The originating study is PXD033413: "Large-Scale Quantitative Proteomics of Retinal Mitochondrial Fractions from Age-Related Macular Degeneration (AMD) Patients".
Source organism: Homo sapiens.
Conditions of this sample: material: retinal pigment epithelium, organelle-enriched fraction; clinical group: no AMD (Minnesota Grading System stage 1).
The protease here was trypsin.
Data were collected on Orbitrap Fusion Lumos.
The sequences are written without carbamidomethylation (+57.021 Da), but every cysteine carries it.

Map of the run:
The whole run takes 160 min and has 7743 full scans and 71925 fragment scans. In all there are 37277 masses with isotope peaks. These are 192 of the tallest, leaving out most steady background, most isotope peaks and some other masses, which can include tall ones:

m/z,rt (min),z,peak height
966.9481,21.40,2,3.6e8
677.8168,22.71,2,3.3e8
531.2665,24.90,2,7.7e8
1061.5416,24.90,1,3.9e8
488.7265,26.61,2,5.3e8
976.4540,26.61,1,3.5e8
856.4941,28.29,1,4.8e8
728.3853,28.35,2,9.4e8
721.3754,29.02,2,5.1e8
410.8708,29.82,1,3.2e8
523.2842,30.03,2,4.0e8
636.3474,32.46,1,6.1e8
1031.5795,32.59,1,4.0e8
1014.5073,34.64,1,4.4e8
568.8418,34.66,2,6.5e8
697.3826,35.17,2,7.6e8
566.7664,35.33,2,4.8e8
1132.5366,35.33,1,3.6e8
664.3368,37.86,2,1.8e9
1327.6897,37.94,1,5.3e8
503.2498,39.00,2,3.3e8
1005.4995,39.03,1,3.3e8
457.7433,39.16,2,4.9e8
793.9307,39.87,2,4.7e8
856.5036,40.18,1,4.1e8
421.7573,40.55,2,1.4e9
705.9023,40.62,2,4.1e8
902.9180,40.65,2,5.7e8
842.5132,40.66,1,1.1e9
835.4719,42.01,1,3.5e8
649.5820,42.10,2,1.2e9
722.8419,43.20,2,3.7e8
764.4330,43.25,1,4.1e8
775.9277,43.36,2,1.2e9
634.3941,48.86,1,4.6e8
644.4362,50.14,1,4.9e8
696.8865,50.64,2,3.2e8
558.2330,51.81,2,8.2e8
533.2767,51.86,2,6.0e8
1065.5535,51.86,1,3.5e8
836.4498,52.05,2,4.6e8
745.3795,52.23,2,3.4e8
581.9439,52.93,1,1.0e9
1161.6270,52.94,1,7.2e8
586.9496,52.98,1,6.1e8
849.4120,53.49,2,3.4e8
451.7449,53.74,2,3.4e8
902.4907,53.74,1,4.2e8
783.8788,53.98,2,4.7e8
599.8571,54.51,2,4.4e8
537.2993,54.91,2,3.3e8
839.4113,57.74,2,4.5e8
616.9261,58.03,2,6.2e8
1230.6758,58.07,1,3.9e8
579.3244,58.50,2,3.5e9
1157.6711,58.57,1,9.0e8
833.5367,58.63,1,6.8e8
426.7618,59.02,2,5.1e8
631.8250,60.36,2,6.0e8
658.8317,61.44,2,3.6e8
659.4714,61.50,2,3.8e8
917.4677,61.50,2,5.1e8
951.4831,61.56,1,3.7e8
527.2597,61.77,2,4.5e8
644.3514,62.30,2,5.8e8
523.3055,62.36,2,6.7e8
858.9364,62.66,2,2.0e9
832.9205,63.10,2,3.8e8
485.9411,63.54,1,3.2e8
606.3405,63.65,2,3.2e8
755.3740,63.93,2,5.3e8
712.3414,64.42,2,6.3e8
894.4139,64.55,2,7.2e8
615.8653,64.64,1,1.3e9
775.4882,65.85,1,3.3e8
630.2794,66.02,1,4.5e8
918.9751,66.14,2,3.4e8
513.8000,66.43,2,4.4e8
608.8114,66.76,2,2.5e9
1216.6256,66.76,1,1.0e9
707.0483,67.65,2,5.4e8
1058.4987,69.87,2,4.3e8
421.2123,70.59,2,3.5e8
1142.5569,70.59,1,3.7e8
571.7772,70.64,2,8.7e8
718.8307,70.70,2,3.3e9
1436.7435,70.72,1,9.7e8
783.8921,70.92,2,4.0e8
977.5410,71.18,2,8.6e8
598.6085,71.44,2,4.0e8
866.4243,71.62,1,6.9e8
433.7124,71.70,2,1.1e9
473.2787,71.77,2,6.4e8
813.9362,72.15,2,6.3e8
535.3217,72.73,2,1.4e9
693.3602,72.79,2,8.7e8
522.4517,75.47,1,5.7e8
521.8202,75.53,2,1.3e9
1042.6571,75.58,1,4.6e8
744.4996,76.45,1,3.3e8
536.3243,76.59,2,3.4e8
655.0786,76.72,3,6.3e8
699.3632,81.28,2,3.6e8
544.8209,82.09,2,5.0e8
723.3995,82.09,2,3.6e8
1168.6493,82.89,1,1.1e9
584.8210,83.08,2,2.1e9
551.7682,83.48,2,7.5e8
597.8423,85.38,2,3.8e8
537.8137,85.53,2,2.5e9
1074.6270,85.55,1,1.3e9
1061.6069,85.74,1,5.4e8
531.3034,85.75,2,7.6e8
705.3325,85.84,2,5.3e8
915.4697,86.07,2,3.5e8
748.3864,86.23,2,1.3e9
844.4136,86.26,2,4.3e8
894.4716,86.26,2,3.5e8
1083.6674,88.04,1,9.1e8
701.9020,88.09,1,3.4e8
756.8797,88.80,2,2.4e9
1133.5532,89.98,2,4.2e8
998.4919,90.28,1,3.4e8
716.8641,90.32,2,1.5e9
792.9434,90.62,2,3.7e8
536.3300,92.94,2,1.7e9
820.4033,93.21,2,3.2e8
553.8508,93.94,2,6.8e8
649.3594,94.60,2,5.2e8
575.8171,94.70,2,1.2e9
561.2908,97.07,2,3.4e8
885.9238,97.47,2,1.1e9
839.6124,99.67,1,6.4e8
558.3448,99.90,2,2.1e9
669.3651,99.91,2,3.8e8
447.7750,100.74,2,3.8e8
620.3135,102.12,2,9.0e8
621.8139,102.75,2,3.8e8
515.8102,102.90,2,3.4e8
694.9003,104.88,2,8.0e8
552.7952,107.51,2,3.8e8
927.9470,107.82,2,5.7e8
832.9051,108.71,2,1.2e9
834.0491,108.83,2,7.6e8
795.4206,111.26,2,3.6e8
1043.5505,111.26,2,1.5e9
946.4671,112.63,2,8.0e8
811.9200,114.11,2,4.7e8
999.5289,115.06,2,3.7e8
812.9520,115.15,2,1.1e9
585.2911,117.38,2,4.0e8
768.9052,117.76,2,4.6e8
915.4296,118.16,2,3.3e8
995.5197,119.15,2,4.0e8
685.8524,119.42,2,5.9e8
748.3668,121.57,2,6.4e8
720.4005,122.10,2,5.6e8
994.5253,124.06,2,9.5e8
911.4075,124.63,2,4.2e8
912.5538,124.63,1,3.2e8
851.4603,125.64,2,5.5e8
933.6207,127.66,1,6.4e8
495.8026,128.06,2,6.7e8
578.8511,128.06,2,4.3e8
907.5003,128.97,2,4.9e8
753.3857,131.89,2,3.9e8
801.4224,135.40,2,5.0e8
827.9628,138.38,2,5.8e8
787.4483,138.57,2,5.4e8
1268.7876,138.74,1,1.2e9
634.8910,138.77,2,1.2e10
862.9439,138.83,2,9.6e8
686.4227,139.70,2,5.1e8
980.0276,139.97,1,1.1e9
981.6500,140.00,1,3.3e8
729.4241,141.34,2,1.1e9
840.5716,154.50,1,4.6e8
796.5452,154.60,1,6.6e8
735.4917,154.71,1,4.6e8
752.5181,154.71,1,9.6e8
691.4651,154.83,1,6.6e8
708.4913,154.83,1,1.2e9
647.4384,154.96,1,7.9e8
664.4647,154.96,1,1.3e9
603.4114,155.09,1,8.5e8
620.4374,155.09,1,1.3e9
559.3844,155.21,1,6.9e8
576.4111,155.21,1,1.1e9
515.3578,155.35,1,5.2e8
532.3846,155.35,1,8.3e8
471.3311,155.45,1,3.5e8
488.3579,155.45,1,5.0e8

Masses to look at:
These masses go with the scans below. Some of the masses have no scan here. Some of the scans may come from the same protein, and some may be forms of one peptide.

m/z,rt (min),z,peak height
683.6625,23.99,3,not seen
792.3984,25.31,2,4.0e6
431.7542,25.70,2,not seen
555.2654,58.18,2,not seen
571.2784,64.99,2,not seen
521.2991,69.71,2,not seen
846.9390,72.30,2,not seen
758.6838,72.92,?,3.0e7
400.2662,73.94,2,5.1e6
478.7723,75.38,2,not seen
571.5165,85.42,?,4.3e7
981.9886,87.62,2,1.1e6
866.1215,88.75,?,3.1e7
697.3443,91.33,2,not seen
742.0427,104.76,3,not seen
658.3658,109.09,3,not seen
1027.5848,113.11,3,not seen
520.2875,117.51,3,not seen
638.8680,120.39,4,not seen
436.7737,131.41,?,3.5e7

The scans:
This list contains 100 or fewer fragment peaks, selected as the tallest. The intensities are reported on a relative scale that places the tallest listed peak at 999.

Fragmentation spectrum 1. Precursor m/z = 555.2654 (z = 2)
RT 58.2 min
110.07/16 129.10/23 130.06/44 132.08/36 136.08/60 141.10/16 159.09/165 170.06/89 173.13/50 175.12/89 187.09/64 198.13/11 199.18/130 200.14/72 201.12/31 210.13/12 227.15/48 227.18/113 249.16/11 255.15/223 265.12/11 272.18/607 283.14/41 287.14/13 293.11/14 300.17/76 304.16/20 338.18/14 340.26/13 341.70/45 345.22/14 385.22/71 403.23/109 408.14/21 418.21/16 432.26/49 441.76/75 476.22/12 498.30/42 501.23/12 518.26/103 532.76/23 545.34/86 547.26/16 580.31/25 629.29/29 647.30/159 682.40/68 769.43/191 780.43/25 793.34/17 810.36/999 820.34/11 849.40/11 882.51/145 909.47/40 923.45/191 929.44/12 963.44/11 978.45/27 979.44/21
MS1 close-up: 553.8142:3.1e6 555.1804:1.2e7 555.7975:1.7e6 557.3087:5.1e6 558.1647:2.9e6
Marked peaks:
y1 +R	175.12
y2 +E	304.16
y3 +V	403.23
y4 +D	518.26
y5 +E	647.30
y6 +Y	810.36
y7 +I	923.45
b2 +WI	300.17
y2-17	287.14
y3-18	385.22
y4-17	501.23
y5-18	629.29
y6-17	793.34
a2	272.18
int(YE-28)	265.12
int(YE)	293.11
int(YED)	408.14
Y immonium	136.08
W immonium	159.09
Proposed sequence: WIYEDVER
Conf.: 99%
Source protein: Calumenin (CALU, O43852)
Likely also present: LLISHLSGIR, charge 2, m/z 554.84; its peaks: b2 227.18, b3 340.26, y3 345.22, y4 432.26, y5 545.34, y6 682.40, y7 769.43, y8 882.51

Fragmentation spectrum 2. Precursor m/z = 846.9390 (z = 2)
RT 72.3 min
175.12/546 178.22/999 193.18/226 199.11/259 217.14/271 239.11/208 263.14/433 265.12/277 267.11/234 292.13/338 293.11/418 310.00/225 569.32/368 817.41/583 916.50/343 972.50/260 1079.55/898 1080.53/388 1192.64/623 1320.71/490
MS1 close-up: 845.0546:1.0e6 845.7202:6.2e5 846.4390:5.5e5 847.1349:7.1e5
Marked peaks:
y1 +R	175.12
y7	817.41
y8 +V	916.50
y9 +Y	1079.55
y10 +L	1192.64
y11 +Q	1320.71
a2	217.14
int(YV)	263.14
Proposed sequence: MLQQLYVSQNAIER
Conf.: 90%
Source protein: Leucine-rich repeats and immunoglobulin-like domains protein 2 (LRIG2, O94898)

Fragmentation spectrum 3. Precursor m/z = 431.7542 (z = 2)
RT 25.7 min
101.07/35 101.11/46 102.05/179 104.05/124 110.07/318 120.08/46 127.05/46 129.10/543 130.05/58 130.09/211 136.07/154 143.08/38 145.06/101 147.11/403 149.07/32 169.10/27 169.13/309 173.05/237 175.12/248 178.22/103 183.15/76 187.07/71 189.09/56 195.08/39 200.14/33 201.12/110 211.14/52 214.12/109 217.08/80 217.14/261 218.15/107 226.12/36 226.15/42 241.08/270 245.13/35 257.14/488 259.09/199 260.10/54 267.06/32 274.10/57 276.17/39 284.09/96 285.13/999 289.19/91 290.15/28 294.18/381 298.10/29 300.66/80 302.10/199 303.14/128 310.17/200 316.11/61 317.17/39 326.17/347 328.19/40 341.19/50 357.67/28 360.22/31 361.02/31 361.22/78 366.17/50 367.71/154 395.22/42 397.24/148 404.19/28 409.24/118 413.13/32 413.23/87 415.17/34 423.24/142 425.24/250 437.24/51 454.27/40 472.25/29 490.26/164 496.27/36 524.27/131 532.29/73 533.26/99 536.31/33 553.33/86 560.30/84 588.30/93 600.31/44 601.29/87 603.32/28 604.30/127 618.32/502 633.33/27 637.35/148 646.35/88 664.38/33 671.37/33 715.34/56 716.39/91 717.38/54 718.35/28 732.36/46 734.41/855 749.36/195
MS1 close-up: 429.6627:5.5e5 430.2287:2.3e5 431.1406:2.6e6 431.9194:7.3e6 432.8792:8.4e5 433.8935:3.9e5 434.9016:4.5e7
Marked peaks:
y1 +K	147.11
y2 +Y	310.17
y3 +V	409.24
y4 +D	524.27
y5 +L	637.35
y6 +P	734.41
y6^2	367.71
b2 +KP	226.15
b4 +LD	454.27
b5 +V	553.33
b6 +Y	716.39
y1-18	129.10
y1-17	130.09
y6-17	717.38
b4-17	437.24
b5-17	536.31
a1	101.11
precursor-17^2	423.24
int(PLD)	326.17
int(LDV)	328.19
int(PLDV)	425.24
int(PLDVY)	588.30
Y immonium	136.07
Proposed sequence: KPLDVYK
Conf.: 99%
Source protein: Autotaxin (ENPP2, Q13822)

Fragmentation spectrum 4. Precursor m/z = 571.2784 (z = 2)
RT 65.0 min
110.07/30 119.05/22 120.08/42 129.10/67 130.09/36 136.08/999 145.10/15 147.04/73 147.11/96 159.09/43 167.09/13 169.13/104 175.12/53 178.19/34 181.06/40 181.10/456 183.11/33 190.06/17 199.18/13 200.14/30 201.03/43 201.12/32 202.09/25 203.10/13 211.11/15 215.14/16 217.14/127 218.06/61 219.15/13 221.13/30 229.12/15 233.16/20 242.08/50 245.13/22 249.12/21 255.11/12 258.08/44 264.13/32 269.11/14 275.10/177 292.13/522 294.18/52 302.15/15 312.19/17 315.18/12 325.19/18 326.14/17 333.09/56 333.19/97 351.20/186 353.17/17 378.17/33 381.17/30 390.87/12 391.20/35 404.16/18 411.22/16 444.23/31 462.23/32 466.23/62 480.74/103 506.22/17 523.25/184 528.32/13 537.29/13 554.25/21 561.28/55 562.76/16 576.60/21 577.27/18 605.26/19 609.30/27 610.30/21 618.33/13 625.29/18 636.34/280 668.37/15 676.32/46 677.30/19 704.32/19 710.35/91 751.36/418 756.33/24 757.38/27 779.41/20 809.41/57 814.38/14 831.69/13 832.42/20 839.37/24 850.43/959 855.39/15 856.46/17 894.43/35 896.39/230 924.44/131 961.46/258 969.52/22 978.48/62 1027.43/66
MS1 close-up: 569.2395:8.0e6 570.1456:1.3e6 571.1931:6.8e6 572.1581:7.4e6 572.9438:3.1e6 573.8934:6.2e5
Marked peaks:
y1 +K	147.11
y2 +F	294.18
y3 +G	351.20
y4 +D	466.23
y5 +G	523.25
y6 +L	636.34
y7 +D	751.36
y8 +V	850.43
y9 +Q	978.48
b2 +YQ	292.13
b3 +V	391.20
b4 +D	506.22
y1-18	129.10
y1-17	130.09
y8-18	832.42
y9-17	961.46
y9-18^2	480.74
b2-17	275.10
a2	264.13
precursor-17^2	562.76
int(DL-28)	201.12
int(DL)	229.12
F immonium	120.08
Y immonium	136.08
Proposed sequence: YQVDLGDGFK
Conf.: 99%
Source protein: VPS10 domain-containing receptor SorCS2 (SORCS2, Q96PQ0)
Likely also present: GCDVTFEWK, charge 2, m/z 571.25; its peaks: b2 218.06, b3 333.09, y2 333.19, y3 462.23, y4 609.30, y5 710.35, y6 809.41, y7 924.44

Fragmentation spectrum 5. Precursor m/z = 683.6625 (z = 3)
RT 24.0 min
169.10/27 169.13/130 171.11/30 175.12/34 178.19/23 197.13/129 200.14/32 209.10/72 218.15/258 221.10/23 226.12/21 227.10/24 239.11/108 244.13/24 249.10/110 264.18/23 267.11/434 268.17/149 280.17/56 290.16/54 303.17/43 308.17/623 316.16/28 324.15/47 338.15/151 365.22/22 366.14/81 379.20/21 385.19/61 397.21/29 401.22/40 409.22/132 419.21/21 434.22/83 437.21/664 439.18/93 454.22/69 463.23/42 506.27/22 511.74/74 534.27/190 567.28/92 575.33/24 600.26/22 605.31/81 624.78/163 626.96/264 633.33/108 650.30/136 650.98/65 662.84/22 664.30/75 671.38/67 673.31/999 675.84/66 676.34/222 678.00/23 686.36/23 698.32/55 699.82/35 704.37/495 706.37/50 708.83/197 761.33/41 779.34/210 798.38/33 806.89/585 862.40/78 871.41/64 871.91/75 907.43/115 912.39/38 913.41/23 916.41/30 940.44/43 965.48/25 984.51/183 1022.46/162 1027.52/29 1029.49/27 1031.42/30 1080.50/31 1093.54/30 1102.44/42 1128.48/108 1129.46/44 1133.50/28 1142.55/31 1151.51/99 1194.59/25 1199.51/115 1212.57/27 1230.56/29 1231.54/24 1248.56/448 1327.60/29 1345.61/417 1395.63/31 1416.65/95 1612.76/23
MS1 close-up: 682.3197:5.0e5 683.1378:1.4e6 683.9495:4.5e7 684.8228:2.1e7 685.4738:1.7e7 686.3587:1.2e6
Marked peaks:
y2 +AK	218.15
y4 +SE	434.22
y6 +SE	650.30
y7 +E	779.34
y8 +K	907.43
y8^2	454.22
y9 +D	1022.46
y9^2	511.74
y10 +E	1151.51
y11 +P	1248.56
y11^2	624.78
y12 +P	1345.61
y12^2	673.31
y13 +A	1416.65
y13^2	708.83
y15 +PV	1612.76
y15^2	806.89
y16^2 +E	871.41
y17^3 +H	626.96
b2 +VA	171.11
b3 +H	308.17
b4 +E	437.21
b5 +P	534.27
b6 +V	633.33
b7 +A	704.37
b8^2 +P	401.22
b10 +PE	1027.52
b11 +D	1142.55
b17^2	916.41
y2-18	200.14
y4-17^2	209.10
y7-18	761.33
y10-18	1133.50
y11-18	1230.56
y12-18	1327.60
y12-18^2	664.30
y13-18^2	699.82
y15-17^2	798.38
y16-18^2	862.40
b3-18	290.16
b4-18	419.21
b7-18	686.36
a4	409.22
a5	506.27
int(AP)	169.10
int(PV-28)	169.13
int(PV)	197.13
int(EP)	227.10
int(HE-28)	239.11
int(DK)	244.13
int(HE-18)	249.10
int(HE)	267.11
int(PVA)	268.17
int(PPE)	324.15
int(AHE)	338.15
int(PVAP)	365.22
int(EPVA)	397.21
int(PPED)	439.18
int(HEPV)	463.23
int(PPEDK)	567.28
y16^2 M+1	871.91
Proposed sequence: VAHEPVAPPEDKESESEAK
Conf.: 99%
Source protein: Phosphatidate cytidylyltransferase 2 (CDS2, O95674)

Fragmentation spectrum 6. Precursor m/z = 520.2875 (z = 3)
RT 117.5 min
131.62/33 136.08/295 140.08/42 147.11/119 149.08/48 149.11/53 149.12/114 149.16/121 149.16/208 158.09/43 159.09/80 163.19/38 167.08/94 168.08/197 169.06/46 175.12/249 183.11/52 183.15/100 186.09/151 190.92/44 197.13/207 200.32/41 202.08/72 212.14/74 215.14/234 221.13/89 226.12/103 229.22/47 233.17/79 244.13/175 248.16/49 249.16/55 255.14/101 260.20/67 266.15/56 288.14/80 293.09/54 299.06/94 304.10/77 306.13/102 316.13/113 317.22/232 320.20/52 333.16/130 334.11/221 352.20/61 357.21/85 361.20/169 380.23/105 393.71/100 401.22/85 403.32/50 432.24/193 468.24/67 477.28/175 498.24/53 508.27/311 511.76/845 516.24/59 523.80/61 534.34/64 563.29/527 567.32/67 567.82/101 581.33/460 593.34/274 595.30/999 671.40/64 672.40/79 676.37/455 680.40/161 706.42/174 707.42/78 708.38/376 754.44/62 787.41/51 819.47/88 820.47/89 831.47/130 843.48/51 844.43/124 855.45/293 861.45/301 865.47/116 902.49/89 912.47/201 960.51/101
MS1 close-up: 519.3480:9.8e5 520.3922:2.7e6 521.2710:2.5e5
Marked peaks:
y1 +K	147.11
y2 +L	260.20
y3 +G	317.22
y4 +D	432.24
y5 +M	563.29
y6 +L	676.37
y8 +GQ	861.45
y9 +V	960.51
y7-18^2	393.71
y8-17	844.43
b4-18	468.24
b5-18	581.33
b6-18	680.40
b8-18	865.47
a2	215.14
int(IDK)	357.21
Proposed sequence: EIDKIVGQLMDGLK
Conf.: 99%
Source protein: Autotaxin (ENPP2, Q13822)

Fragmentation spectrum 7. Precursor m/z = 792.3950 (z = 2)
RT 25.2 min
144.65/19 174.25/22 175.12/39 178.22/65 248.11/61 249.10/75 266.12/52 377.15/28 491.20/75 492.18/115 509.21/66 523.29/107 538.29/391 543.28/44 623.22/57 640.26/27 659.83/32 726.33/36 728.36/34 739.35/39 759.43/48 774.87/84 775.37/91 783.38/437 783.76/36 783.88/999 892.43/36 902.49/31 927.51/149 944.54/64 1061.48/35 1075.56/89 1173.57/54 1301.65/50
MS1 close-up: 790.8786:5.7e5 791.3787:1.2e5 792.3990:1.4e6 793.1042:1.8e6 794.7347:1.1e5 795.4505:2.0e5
Marked peaks:
y1 +R	175.12
y5	523.29
y9	944.54
y10 +M	1075.56
y10^2	538.29
y12^2 +QD	659.83
y13^2 +H	728.36
b2 +QH	266.12
b4 +QD	509.21
b9	1061.48
y7-17	759.43
y9-17	927.51
y11-17	1173.57
y12-17	1301.65
b2-18	248.11
b2-17	249.10
b3-17	377.15
b4-18	491.20
b4-17	492.18
b5-17	623.22
precursor-18^2	783.38
precursor-17^2	783.88
Proposed sequence: QHQDMPAPRPPGPR
Conf.: 90%
Source protein: Protein sel-1 homolog 1 (SEL1L, Q9UBV2)

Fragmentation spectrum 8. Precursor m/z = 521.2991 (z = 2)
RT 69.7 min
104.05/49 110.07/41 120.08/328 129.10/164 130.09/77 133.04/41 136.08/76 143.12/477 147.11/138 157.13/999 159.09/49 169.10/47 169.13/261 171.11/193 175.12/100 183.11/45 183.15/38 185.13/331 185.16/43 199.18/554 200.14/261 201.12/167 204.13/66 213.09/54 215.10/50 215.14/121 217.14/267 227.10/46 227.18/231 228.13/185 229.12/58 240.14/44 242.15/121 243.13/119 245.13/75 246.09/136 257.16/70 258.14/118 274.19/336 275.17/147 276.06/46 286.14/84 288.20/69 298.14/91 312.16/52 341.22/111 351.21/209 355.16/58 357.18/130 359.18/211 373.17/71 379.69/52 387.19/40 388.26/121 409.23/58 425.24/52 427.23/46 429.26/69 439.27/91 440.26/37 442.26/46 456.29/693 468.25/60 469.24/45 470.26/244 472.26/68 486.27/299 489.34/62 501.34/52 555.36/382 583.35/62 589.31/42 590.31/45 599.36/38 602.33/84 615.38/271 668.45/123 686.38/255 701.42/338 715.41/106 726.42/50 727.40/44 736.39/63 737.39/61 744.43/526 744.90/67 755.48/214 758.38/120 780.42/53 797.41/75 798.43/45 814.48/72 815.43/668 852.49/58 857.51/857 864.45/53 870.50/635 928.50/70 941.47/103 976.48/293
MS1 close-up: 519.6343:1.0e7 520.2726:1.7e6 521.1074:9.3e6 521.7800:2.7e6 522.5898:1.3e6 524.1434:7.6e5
Marked peaks:
y1 +R	175.12
y2 +V	274.19
y4 +PD	486.27
y5 +L	599.36
y6 +S	686.38
y7 +E	815.43
y8 +L	928.50
b2 +LL	227.18
y2-17	257.16
y4-17	469.24
y7-18	797.41
b4-18	425.24
a2	199.18
Proposed sequence: LLESLPDVR
Conf.: 99%
Source protein: Tyrosine-protein kinase Mer (MERTK, Q12866)
Likely also present: AIIENLIQK, charge 2, m/z 521.32; its peaks: y1 147.11, b2 185.13, y2 275.17, y3 388.26, y4 501.34, y5 615.38, y6 744.43, y7 857.51

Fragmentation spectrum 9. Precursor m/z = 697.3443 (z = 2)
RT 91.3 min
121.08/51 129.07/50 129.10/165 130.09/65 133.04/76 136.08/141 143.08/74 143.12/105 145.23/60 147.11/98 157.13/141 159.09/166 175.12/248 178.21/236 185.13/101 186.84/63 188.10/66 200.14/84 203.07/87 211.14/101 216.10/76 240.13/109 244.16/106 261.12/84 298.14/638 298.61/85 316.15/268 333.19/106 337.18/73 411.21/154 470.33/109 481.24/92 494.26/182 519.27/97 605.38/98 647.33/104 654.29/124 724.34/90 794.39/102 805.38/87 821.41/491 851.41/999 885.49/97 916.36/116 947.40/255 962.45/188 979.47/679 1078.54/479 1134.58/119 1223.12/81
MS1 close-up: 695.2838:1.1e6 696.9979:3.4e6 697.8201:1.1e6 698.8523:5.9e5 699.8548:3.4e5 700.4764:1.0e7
Marked peaks:
y1 +R	175.12
y3 +GT	333.19
y4 +W	519.27
y6 +FQ	794.39
y7 +G	851.41
y8 +Q	979.47
y9 +V	1078.54
b2 +DS	203.07
b3 +I	316.15
y8-17	962.45
y8-18^2	481.24
b3-18	298.14
W immonium	159.09
Proposed sequence: DSIVQGFQWGTR
Conf.: 99%
Source protein: 116 kDa U5 small nuclear ribonucleoprotein component (EFTUD2, Q15029)

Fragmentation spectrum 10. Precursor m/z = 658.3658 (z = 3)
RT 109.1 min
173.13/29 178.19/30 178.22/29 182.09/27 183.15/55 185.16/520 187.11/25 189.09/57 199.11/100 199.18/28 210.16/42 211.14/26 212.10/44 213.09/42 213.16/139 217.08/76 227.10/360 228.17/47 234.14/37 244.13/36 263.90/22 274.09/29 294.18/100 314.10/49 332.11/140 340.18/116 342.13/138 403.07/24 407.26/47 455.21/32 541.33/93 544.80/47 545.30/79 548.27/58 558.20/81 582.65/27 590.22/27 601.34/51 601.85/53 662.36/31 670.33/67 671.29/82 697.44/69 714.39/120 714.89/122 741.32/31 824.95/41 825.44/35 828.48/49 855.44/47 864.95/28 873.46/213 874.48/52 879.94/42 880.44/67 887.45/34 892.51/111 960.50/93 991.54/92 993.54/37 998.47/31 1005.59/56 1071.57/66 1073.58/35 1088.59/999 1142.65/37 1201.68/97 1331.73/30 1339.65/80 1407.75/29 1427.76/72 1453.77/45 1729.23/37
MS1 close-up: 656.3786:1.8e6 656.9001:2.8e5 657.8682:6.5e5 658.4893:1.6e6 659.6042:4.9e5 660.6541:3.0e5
Marked peaks:
y2 +FK	294.18
y3 +I	407.26
y8	892.51
y9 +L	1005.59
y10 +H	1142.65
y15^2	873.46
b2 +KV	228.17
y15-17^2	864.95
b2-18	210.16
b2-17	211.14
Proposed sequence: KVPNQYTHLSGLLDIFK
Conf.: 90%
Source protein: Rab3 GTPase-activating protein catalytic subunit (RAB3GAP1, Q15042)

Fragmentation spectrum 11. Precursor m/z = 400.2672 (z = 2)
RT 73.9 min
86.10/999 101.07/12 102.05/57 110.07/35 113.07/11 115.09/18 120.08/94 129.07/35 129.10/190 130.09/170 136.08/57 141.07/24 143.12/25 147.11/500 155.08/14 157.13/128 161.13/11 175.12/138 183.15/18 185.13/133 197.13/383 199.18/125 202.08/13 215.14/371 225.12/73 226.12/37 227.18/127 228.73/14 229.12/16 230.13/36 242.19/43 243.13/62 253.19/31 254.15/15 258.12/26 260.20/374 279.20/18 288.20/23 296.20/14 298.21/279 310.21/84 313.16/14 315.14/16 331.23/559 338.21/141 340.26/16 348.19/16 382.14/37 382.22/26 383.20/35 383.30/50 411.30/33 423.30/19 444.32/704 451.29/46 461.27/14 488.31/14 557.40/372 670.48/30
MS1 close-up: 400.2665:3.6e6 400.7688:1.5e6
Marked peaks:
y1 +K	147.11
y2 +I	260.20
y3 +A	331.23
y4 +L	444.32
y5 +I	557.40
y5^2	279.20
b2 +EL	243.13
y1-18	129.10
y1-17	130.09
y2-18	242.19
b2-18	225.12
b3-18	338.21
b4-18	451.29
a1	102.05
a2	215.14
int(LA-28)	157.13
int(LA)	185.13
int(LI-28)	199.18
int(LI)	227.18
int(ILA)	298.21
int(LIL)	340.26
int(LILA)	411.30
L/I immonium	86.10
Proposed sequence: ELILAIK
Conf.: 98%
Source protein: H(+)/Cl(-) exchange transporter 4 (CLCN4, P51793) (or a close relative)

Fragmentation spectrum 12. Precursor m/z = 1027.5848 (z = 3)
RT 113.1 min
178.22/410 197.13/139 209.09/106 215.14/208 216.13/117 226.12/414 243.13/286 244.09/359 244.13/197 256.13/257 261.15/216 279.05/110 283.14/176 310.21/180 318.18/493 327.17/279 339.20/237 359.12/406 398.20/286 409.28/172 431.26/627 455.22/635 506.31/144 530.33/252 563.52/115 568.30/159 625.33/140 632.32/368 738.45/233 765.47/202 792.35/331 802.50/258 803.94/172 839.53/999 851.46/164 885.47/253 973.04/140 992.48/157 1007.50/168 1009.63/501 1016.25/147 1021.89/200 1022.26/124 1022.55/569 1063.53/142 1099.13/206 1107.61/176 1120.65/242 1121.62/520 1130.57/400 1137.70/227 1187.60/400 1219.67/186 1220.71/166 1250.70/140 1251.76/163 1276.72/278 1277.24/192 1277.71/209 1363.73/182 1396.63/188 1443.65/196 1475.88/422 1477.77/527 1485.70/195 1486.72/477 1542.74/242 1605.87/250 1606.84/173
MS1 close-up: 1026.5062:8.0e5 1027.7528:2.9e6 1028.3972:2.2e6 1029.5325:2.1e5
Marked peaks:
y2 +NK	261.15
y3 +G	318.18
y4 +L	431.26
y4^2	216.13
y5 +V	530.33
y8 +PVL	839.53
y10 +GI	1009.63
y11 +Q	1137.70
y14 +PQL	1475.88
y14^2	738.45
y15^2 +K	802.50
y23^2	1276.72
b2 +IE	243.13
b8	885.47
b11^2 +HNL	625.33
b13 +LD	1477.77
b14 +K	1605.87
b20^2	1121.62
b22^2 +PV	1219.67
y2-17	244.13
y11-17	1120.65
a2	215.14
precursor-17^3	1021.89
int(PV)	197.13
int(PQ)	226.12
int(NE)	244.09
int(IPV)	310.21
int(PQL)	339.20
int(PVLV)	409.28
Proposed sequence: IEASKNELHNLLDKPQLQGIPVLVLGNK
Conf.: 99%
Source protein: ADP-ribosylation factor-like protein 8A (ARL8A, Q96BM9)

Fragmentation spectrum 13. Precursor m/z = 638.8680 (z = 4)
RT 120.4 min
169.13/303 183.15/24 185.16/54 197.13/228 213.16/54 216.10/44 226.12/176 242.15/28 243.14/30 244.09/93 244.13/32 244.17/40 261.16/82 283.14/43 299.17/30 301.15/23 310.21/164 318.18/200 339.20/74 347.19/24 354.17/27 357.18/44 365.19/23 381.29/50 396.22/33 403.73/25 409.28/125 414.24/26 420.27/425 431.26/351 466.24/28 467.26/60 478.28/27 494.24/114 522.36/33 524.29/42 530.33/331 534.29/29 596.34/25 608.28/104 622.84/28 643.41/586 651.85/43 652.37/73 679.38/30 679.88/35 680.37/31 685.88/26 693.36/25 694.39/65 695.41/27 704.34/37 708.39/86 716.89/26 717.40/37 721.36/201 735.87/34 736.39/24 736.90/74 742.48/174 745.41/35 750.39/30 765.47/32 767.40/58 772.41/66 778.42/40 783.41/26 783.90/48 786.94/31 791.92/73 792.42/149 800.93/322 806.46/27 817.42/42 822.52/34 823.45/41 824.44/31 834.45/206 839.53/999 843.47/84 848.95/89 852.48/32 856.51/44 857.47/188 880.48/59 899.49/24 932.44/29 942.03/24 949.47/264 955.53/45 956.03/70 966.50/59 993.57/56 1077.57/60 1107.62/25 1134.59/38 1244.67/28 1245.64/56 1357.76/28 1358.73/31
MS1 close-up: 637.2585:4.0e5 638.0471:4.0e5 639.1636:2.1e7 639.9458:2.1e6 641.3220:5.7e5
Relative to scan 12, the neutral mass is about 528.29 Da lighter. The peaks in common include that scan's y2, y3, y4, y5 and y8. Shifted by that mass, divided by the ion's charge: that scan's b8 to 357.18 (b3 here), b13 to 949.47 (b8 here), b14 to 1077.57 (b9 here), b20^2 to 857.47 (b15^2 here), b22^2 to 955.53 (b17^2 here).
Marked peaks:
y2 +NK	261.16
y3 +G	318.18
y4 +L	431.26
y5 +V	530.33
y6 +L	643.41
y7 +V	742.48
y8 +P	839.53
y8^2	420.27
b2 +NE	244.09
b3 +L	357.18
b4 +H	494.24
b5 +N	608.28
b6 +L	721.36
b7 +L	834.45
b8 +D	949.47
b9 +K	1077.57
b11^2 +PQ	651.85
b12^2 +L	708.39
b13^2 +Q	772.41
b14^2 +G	800.93
b14^3	534.29
b15^2 +I	857.47
b17^2 +PV	955.53
y2-18	243.14
y2-17	244.13
y3-17	301.15
b6-17	704.34
b7-17	817.42
b8-18^2	466.24
b14-18^2	791.92
b14-17^2	792.42
b15-17^2	848.95
a2	216.10
a6	693.36
int(PV-28)	169.13
int(VL-28)	185.16
int(PV)	197.13
int(VL)	213.16
int(PQ)	226.12
int(QL)	242.15
int(LQG)	299.17
int(IPV)	310.21
int(PQL)	339.20
int(LHN)	365.19
int(QGIP)	396.22
int(PVLV)	409.28
int(PQLQ)	467.26
int(LHNL)	478.28
int(PVLVL)	522.36
int(PQLQG)	524.29
b17^2 M+1	956.03
Proposed sequence: NELHNLLDKPQLQGIPVLVLGNK
Conf.: 99%
Source protein: ADP-ribosylation factor-like protein 8A (ARL8A, Q96BM9) (or a close relative)

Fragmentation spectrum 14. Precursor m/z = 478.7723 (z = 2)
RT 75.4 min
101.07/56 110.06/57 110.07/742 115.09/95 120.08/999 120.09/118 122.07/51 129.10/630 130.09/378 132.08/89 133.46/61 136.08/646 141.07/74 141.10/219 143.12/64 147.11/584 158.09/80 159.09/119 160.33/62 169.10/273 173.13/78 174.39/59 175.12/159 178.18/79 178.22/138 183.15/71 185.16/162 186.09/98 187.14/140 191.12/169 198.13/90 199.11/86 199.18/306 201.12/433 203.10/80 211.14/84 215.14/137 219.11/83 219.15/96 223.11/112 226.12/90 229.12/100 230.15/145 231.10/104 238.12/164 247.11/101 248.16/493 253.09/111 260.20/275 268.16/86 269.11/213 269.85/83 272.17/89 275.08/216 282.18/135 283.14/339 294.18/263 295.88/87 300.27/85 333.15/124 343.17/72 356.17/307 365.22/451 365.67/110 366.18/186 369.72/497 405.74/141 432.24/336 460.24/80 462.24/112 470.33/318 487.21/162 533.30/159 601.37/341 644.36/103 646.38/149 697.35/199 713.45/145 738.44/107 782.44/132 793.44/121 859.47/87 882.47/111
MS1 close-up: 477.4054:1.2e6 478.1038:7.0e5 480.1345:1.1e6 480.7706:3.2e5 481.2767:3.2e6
Marked peaks:
y1 +K	147.11
y2 +L	260.20
y4 +PL	470.33
y5 +M	601.37
y6 +H	738.44
y6^2	369.72
b2 +FA	219.11
b3 +H	356.17
b4 +M	487.21
b6 +PL	697.35
y1-18	129.10
y1-17	130.09
a2	191.12
H immonium	110.07
F immonium	120.08
Proposed sequence: FAHMPLLK
Conf.: 95%
Source protein: Sterol 26-hydroxylase, mitochondrial (CYP27A1, Q02318)

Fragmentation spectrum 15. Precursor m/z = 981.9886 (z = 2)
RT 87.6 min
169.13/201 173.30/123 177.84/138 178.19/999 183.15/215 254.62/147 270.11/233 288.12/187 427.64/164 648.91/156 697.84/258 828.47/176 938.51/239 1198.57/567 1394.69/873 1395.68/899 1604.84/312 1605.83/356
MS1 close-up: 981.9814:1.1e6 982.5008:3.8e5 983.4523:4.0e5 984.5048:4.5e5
Marked peaks:
y7	828.47
y11	1198.57
y13 +PV	1394.69
y13^2	697.84
y15 +PL	1604.84
b3 +AES	288.12
b3-18	270.11
y13 M+1	1395.68
Proposed sequence: AESAPLPVSAD(-h2o)DTPEVLNR
Conf.: 15%
Close rivals: AESAPLPVSADD(-h2o)TPEVLNR - 15%; AESAPLPVS(-h2o)ADDTPEVLNR - 5%
Source protein: Phosphatidate cytidylyltransferase 2 (CDS2, O95674), if the peptide is right

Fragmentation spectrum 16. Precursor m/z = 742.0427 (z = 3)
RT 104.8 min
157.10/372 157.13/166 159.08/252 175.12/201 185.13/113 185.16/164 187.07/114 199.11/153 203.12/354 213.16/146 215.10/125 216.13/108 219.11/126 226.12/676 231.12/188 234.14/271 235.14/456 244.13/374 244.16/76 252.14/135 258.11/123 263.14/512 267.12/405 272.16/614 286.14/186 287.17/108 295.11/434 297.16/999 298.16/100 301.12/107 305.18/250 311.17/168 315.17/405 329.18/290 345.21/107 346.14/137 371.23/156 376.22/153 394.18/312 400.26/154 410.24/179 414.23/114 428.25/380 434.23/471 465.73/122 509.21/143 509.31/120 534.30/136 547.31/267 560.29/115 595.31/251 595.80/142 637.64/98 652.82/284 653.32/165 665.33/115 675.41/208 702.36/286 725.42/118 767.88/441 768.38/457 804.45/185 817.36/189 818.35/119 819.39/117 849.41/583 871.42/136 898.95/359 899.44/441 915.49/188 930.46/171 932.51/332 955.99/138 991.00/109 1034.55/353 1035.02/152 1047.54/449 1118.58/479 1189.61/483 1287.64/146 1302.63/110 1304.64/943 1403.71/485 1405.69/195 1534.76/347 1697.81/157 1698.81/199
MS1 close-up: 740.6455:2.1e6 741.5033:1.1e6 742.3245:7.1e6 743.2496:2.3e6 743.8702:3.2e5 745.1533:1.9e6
Marked peaks:
y2 +SK	234.14
y3 +A	305.18
y4 +E	434.23
y5 +I	547.31
y6 +K	675.41
y7 +E	804.45
y8 +Q	932.51
y9 +D	1047.54
y10 +A	1118.58
y11 +A	1189.61
y11^2	595.31
y12 +D	1304.64
y12^2	652.82
y13 +V	1403.71
y13^2	702.36
y14 +M	1534.76
y14^2	767.88
y15 +Y	1697.81
y15^2	849.41
y16^2 +V	898.95
y18^2 +AI	991.00
b2 +GV	157.10
b3 +S	244.13
b4 +A	315.17
b5 +I	428.25
y3-18	287.17
y8-17	915.49
b3-18	226.12
b4-18	297.16
b5-18	410.24
b6-18	509.31
a3	216.13
a5	400.26
int(AI-28)	157.13
int(SA)	159.08
int(AI)	185.13
int(IV-28)	185.16
int(DA)	187.07
int(MV-28)	203.12
int(IV)	213.16
int(MV)	231.12
int(VY-28)	235.14
int(QE)	258.11
int(VY)	263.14
int(YM-28)	267.12
int(SAI)	272.16
int(VDA)	286.14
int(YM)	295.11
int(MVD)	346.14
int(EKI)	371.23
int(IVY)	376.22
int(VYM)	394.18
int(YMVD)	509.21
y14^2 M+1	768.38
y16^2 M+1	899.44
y15 M+1	1698.81
Proposed sequence: GVSAIVYMVDAADQEKIEASK
Conf.: 99%
Source protein: ADP-ribosylation factor-like protein 8A (ARL8A, Q96BM9)

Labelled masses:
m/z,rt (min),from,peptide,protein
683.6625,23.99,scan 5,VAHEPVAPPEDKESESEAK,CDS2
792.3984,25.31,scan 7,QHQDMPAPRPPGPR,SEL1L
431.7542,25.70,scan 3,KPLDVYK,ENPP2
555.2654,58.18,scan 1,WIYEDVER,CALU
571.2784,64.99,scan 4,YQVDLGDGFK,SORCS2
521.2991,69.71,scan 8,LLESLPDVR,MERTK
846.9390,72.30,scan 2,MLQQLYVSQNAIER,LRIG2
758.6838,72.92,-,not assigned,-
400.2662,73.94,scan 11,ELILAIK,CLCN4 (or a close relative)
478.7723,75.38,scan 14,FAHMPLLK,CYP27A1
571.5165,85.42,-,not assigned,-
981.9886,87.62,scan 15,AESAPLPVSAD(-h2o)DTPEVLNR (only a guess),"CDS2, if the peptide is right"
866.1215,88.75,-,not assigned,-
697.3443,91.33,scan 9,DSIVQGFQWGTR,EFTUD2
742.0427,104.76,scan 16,GVSAIVYMVDAADQEKIEASK,ARL8A
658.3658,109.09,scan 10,KVPNQYTHLSGLLDIFK,RAB3GAP1
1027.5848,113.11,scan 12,IEASKNELHNLLDKPQLQGIPVLVLGNK,ARL8A
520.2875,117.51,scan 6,EIDKIVGQLMDGLK,ENPP2
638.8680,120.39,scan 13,NELHNLLDKPQLQGIPVLVLGNK,ARL8A (or a close relative)
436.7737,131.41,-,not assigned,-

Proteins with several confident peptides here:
- Scans 3 and 6: 2 peptides of Autotaxin (ENPP2, Q13822). These scans cover residues 331-344 and 457-463 of its 863 residues.
- Scans 12, 13 and 16: 3 peptides of ADP-ribosylation factor-like protein 8A (ARL8A, Q96BM9). These scans cover residues 88-131 of its 186 residues. 1 of the peptides could also come from a close relative.